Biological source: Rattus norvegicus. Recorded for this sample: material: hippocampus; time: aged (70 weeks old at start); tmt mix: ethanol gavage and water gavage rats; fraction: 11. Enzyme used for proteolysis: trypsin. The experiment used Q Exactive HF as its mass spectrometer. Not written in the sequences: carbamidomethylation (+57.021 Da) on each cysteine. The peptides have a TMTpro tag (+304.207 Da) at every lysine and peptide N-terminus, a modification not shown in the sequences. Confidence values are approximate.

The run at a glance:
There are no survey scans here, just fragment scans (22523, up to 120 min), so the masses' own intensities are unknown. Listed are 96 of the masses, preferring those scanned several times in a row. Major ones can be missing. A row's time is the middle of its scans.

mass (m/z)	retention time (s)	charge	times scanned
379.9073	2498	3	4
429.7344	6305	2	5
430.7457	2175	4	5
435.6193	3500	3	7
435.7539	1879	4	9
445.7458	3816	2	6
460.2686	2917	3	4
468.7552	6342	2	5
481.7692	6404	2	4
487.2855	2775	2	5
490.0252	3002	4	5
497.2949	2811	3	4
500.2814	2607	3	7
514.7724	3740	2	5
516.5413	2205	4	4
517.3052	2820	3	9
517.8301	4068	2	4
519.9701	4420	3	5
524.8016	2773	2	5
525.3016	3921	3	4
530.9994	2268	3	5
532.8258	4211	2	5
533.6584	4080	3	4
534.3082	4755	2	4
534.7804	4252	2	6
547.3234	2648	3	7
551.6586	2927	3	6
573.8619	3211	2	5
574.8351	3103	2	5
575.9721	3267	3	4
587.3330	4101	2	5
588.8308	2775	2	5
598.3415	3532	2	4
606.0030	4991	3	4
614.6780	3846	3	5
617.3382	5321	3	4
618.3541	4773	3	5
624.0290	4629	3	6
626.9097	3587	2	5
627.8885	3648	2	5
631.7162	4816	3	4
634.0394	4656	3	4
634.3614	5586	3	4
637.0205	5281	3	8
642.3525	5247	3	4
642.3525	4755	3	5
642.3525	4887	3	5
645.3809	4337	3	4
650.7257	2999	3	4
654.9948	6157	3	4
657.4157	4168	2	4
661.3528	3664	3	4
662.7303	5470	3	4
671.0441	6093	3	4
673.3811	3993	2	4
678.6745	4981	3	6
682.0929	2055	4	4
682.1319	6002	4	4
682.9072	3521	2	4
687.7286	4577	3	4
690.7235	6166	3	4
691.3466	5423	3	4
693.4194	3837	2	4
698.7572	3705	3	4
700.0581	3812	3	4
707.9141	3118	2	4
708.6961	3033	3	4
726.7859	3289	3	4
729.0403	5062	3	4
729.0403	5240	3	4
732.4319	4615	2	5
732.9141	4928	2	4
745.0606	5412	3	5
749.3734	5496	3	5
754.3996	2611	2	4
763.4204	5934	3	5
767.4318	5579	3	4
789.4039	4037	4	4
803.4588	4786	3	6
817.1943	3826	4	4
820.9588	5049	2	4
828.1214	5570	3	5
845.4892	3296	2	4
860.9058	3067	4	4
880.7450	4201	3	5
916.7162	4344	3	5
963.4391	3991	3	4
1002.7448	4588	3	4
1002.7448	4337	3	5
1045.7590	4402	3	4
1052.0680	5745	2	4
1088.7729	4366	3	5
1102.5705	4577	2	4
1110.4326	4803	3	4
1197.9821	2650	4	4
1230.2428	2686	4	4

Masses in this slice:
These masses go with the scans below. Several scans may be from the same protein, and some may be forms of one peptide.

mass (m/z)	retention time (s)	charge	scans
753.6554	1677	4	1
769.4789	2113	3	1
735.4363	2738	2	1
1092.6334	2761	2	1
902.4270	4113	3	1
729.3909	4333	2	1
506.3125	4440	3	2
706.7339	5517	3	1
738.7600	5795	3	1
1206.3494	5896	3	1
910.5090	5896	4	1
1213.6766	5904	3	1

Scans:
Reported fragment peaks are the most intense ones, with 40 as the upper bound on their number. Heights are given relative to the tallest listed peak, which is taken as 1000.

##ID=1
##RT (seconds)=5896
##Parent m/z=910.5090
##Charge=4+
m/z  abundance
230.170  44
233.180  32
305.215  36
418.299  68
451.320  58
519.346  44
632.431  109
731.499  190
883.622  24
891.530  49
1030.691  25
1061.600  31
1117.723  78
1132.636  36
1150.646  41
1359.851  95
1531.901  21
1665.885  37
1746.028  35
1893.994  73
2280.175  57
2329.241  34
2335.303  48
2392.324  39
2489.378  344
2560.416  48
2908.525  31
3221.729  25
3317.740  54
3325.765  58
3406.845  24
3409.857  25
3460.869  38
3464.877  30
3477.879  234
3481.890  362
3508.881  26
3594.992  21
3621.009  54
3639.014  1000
Sequence: LTLVCSTAPGPLELDLTGDLESFKK with a sodium ion in place of a proton (+21.982 Da) (unlocalised) (fairly high)
Source protein: Rho GDP-dissociation inhibitor 1 (Arhgdia, Q5XI73)
Peak annotations: 451.32 y1; 883.62 y2; 1030.69 y3; 1117.72 y4; 1359.85 y6; 1531.90 y8; 1746.03 y10; 2335.30 y15; 2392.32 y16; 2489.38 y17; 2560.42 y18; 2908.53 y21; 3221.73 y24; 418.30 b1; 519.35 b2; 632.43 b3; 731.50 b4; 891.53 b5; 1150.65 b8; 1665.89 b13; 1893.99 b15; 2280.18 b19; 1061.60 b7-H2O; 1132.64 b8-H2O; 3639.01 parent; 305.22 whole tag

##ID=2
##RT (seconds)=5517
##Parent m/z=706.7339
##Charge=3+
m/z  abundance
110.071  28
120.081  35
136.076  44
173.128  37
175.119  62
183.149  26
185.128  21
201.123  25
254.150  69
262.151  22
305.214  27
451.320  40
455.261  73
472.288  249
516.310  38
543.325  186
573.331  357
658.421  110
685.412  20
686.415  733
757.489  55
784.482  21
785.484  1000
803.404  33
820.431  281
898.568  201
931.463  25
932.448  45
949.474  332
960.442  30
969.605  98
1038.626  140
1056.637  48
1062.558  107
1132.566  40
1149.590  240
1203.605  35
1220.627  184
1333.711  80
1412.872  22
Sequence: PNGLVIASLENYAPLSR (high)
Source protein: Cytochrome b-c1 complex subunit 2, mitochondrial (Uqcrc2, P32551)
Peak annotations: 175.12 y1; 262.15 y2; 472.29 y4; 543.33 y5; 820.43 y7; 949.47 y8; 1062.56 y9; 1149.59 y10; 1220.63 y11; 1333.71 y12; 516.31 b2; 573.33 b3; 686.42 b4; 785.48 b5; 898.57 b6; 969.61 b7; 1056.64 b8; 455.26 y4-NH3; 803.40 y7-NH3; 931.46 y8-H2O; 932.45 y8-NH3; 1132.57 y10-NH3; 1203.61 y11-NH3; 1038.63 b8-H2O; 658.42 a4; 757.49 a5; 173.13 int(SL-CO); 185.13 int(IA); 201.12 int(SL); 136.08 Imm-Y; 305.21 whole tag

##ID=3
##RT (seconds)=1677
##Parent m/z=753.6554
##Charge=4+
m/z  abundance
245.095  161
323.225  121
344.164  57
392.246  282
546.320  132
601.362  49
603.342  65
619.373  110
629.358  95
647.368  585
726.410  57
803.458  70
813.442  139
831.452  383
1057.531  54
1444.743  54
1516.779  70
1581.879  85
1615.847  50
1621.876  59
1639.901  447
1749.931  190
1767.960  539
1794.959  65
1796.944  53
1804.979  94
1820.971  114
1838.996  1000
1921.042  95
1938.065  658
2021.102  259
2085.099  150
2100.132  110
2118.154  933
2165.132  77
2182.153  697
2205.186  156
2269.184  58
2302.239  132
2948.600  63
Sequence: unassigned

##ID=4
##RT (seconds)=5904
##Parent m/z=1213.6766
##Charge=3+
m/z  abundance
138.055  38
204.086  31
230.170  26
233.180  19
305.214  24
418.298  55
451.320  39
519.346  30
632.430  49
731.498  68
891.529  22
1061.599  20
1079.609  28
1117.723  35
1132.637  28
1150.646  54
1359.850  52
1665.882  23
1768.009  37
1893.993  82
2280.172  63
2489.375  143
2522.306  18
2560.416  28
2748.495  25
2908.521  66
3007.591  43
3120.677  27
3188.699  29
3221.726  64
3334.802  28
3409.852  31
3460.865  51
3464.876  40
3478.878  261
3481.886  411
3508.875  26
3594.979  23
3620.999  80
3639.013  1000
Same neutral mass as scan 1, at another charge and at about the same time. Recurring here: that scan's b19, y1, y4, y6, y17, y18, y21 and y24.
Sequence: LTLVCSTAPGPLELDLTGDLESFKK, carrying a sodium ion in place of a proton (+21.982 Da) at an undetermined site (fairly high)
Source protein: Rho GDP-dissociation inhibitor 1 (Arhgdia, Q5XI73)
Peak annotations: 451.32 y1; 1117.72 y4; 1359.85 y6; 2489.38 y17; 2560.42 y18; 2748.50 y20; 2908.52 y21; 3007.59 y22; 3120.68 y23; 3221.73 y24; 418.30 b1; 519.35 b2; 632.43 b3; 731.50 b4; 891.53 b5; 1079.61 b7; 1150.65 b8; 1665.88 b13; 1893.99 b15; 2280.17 b19; 2522.31 b21; 3188.70 b24; 1061.60 b7-H2O; 1132.64 b8-H2O; 3639.01 parent; 305.21 whole tag

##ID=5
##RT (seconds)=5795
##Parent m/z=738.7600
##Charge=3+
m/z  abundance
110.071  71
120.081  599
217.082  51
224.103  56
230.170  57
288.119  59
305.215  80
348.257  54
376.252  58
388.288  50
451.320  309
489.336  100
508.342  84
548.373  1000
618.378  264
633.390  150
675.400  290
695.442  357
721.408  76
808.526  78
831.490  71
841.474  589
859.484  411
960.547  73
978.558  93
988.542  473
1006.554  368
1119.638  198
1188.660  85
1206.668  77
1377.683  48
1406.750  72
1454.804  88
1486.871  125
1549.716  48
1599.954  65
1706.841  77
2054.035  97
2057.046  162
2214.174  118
Sequence: ALEGPSFLSEAIFPK (high)
Source protein: N-acetylated alpha-linked acidic dipeptidase-like 2 (Naaladl2, A0A8I6ACN8)
Peak annotations: 451.32 y1; 548.37 y2; 695.44 y3; 808.53 y4; 376.25 b1; 489.34 b2; 618.38 b3; 675.40 b4; 859.48 b6; 1006.55 b7; 1119.64 b8; 1206.67 b9; 1406.75 b11; 841.47 b6-H2O; 988.54 b7-H2O; 1188.66 b9-H2O; 348.26 a1; 831.49 a6; 978.56 a7; 217.08 int(SE); 288.12 int(SEA); 120.08 Imm-F; 305.22 whole tag

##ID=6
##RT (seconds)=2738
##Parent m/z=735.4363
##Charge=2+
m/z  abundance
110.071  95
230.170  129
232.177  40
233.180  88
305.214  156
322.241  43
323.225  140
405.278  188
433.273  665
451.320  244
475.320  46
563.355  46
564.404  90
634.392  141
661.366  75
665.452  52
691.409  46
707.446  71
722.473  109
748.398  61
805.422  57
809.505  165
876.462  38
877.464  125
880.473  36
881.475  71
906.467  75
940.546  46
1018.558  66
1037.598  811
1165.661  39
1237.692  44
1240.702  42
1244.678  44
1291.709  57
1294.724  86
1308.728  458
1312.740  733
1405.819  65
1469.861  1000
Sequence: QPMSGTLK (high)
Source protein: Swi5-dependent recombination DNA repair protein 1 homolog (Sfr1, Q6TXG9)
Peak annotations: 451.32 y1; 564.40 y2; 665.45 y3; 722.47 y4; 809.51 y5; 940.55 y6; 1037.60 y7; 433.27 b1; 661.37 b3; 748.40 b4; 805.42 b5; 906.47 b6; 405.28 a1; 1469.86 parent; 305.21 whole tag

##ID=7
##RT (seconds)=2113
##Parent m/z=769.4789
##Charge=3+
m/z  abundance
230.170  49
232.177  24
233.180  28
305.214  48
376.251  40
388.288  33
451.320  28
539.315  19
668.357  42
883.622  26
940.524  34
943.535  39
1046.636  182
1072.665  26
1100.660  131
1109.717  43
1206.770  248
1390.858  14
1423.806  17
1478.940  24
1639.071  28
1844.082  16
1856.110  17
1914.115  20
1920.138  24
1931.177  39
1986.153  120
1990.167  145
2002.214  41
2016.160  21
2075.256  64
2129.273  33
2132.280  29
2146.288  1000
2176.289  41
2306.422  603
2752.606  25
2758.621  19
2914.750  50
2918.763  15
Sequence: AYEKPPEKK (high)
Source protein: Interleukin enhancer-binding factor 2 (Ilf2, Q7TP98)
Peak annotations: 451.32 y1; 883.62 y2; 1109.72 y4; 1206.77 y5; 1639.07 y6; 1931.18 y8; 376.25 b1; 539.32 b2; 668.36 b3; 1100.66 b4; 1423.81 b7; 1856.11 b8; 1072.67 a4; 2306.42 parent; 305.21 whole tag

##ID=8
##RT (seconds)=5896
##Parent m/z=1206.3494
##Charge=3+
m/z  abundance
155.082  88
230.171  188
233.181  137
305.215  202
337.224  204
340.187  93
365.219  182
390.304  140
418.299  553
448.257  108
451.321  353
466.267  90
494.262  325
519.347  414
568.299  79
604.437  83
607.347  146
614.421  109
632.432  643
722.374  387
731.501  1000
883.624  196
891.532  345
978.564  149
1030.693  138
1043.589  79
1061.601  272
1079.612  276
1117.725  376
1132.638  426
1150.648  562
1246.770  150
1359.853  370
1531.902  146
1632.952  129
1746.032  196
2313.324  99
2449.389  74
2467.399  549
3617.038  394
Compared with scan 1, this peptide measures about 21.98 Da lighter. Shared peaks include scan 1's b8, y1, y2, y3, y4, y6, y8 and y10. Shifted by that mass: scan 1's y15 to 2313.32, y17 to 2467.40.
Sequence: LTLVCSTAPGPLELDLTGDLESFKK (high)
Source protein: Rho GDP-dissociation inhibitor 1 (Arhgdia, Q5XI73)
Peak annotations: 451.32 y1; 883.62 y2; 1030.69 y3; 1117.73 y4; 1246.77 y5; 1359.85 y6; 1531.90 y8; 1632.95 y9; 1746.03 y10; 2313.32 y15; 2467.40 y17; 418.30 b1; 519.35 b2; 632.43 b3; 731.50 b4; 891.53 b5; 978.56 b6; 1079.61 b7; 1150.65 b8; 1043.59 y13-NH3^2; 2449.39 y17-H2O; 614.42 b3-H2O; 1061.60 b7-H2O; 1132.64 b8-H2O; 390.30 a1; 604.44 a3; 3617.04 parent; 155.08 int(PG); 340.19 int(PLE); 365.22 int(PGPL); 494.26 int(PGPLE); 568.30 int(PLELD); 607.35 int(PGPLEL); 305.22 whole tag

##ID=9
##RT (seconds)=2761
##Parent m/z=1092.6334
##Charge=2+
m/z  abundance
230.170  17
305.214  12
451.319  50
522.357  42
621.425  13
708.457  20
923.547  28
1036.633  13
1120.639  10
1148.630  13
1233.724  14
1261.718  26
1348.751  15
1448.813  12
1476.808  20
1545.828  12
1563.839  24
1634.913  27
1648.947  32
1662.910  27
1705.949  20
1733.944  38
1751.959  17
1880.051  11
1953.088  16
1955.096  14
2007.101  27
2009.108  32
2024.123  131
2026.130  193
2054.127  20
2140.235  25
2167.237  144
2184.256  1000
Sequence: RGNNTTSLLSQSVAK (high)
Source protein: Cytochrome b-c1 complex subunit 2, mitochondrial (Uqcrc2, P32551)
Peak annotations: 451.32 y1; 522.36 y2; 621.43 y3; 708.46 y4; 923.55 y6; 1036.63 y7; 1148.63 b8; 1261.72 b9; 1348.75 b10; 1476.81 b11; 1563.84 b12; 1662.91 b13; 1733.94 b14; 1705.95 y14-H2O; 1545.83 b12-H2O; 1120.64 a8; 1233.72 a9; 1448.81 a11; 1634.91 a13; 2184.26 parent; 305.21 whole tag

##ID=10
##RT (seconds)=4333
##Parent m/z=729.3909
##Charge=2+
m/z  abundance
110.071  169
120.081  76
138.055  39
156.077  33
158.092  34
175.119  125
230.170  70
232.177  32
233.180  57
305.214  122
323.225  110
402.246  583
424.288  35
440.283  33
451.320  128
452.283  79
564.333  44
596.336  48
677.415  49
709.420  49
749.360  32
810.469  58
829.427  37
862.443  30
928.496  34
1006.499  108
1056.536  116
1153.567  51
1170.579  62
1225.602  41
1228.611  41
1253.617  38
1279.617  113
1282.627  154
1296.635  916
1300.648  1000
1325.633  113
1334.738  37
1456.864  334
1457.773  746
Sequence: FGSLTMDGGLR (high)
Source protein: Serine/threonine-protein kinase TBK1 (Tbk1, D4A7D3)
Peak annotations: 175.12 y1; 402.25 y4; 749.36 y7; 862.44 y8; 1006.50 y10; 452.28 b1; 596.34 b3; 709.42 b4; 810.47 b5; 1056.54 b7; 1170.58 b9; 158.09 y1-NH3; 424.29 a1; 1457.77 parent; 120.08 Imm-F; 305.21 whole tag

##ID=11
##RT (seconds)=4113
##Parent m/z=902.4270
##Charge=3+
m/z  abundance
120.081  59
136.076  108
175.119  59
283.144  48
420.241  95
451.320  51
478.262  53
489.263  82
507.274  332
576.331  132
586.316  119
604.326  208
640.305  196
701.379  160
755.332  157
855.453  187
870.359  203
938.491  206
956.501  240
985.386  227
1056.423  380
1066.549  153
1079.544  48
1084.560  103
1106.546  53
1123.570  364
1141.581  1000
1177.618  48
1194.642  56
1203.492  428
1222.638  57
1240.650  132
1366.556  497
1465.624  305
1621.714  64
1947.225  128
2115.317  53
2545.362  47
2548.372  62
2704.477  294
Sequence: DSPPPGTQGVVYFADDDNTYSR (high)
Source protein: Galactosylgalactosylxylosylprotein 3-beta-glucuronosyltransferase (B3gat3, F7FLQ5)
Peak annotations: 175.12 y1; 640.31 y5; 755.33 y6; 870.36 y7; 985.39 y8; 1056.42 y9; 1203.49 y10; 1366.56 y11; 1465.62 y12; 1621.71 y14; 420.24 b1; 507.27 b2; 604.33 b3; 701.38 b4; 855.45 b6; 956.50 b7; 1084.56 b8; 1141.58 b9; 1240.65 b10; 489.26 b2-H2O; 586.32 b3-H2O; 938.49 b7-H2O; 1066.55 b8-H2O; 1123.57 b9-H2O; 1222.64 b10-H2O; 576.33 a3; 120.08 Imm-F; 136.08 Imm-Y

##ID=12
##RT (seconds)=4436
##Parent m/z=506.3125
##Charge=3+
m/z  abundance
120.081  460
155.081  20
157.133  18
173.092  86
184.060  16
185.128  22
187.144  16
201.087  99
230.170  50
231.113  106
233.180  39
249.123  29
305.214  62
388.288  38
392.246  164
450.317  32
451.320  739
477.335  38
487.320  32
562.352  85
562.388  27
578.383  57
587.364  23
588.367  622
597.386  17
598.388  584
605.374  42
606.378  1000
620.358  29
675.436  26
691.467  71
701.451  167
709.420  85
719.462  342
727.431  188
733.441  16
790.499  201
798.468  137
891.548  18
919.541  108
Sequence: SLTIAEFK (high)
Source protein: Tubulin-folding cofactor B (Tbcb, Q1RP74)
Peak annotations: 451.32 y1; 598.39 y2; 727.43 y3; 798.47 y4; 392.25 b1; 606.38 b3; 719.46 b4; 790.50 b5; 919.54 b6; 709.42 y3-H2O; 487.32 b2-H2O; 588.37 b3-H2O; 701.45 b4-H2O; 477.34 a2; 578.38 a3; 691.47 a4; 891.55 a6; 157.13 int(IA-CO); 173.09 int(AE-CO); 185.13 int(IA); 201.09 int(AE); 120.08 Imm-F; 305.21 whole tag

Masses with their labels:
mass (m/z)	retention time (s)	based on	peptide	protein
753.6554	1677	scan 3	unknown	-
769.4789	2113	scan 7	AYEKPPEKK	Ilf2
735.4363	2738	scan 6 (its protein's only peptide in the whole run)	QPMSGTLK	Sfr1 (rests on one peptide)
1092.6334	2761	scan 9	RGNNTTSLLSQSVAK	Uqcrc2
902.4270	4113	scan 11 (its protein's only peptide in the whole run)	DSPPPGTQGVVYFADDDNTYSR	B3gat3 (rests on one peptide)
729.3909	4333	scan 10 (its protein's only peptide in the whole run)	FGSLTMDGGLR	Tbk1 (rests on one peptide)
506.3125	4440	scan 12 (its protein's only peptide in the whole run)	SLTIAEFK	Tbcb (rests on one peptide)
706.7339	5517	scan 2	PNGLVIASLENYAPLSR	Uqcrc2
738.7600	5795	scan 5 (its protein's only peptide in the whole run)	ALEGPSFLSEAIFPK	Naaladl2 (rests on one peptide)
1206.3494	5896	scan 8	LTLVCSTAPGPLELDLTGDLESFKK	Arhgdia
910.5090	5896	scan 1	LTLVCSTAPGPLELDLTGDLESFKK with a sodium ion in place of a proton (+21.982 Da); the site is not settled	Arhgdia
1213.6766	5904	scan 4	LTLVCSTAPGPLELDLTGDLESFKK with a sodium ion in place of a proton (+21.982 Da); the site is not settled	Arhgdia

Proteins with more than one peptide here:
- Scans 2 and 9: 2 peptides of Cytochrome b-c1 complex subunit 2, mitochondrial (Uqcrc2, P32551). These scans cover residues 43-59 and 300-314 of its 452 residues.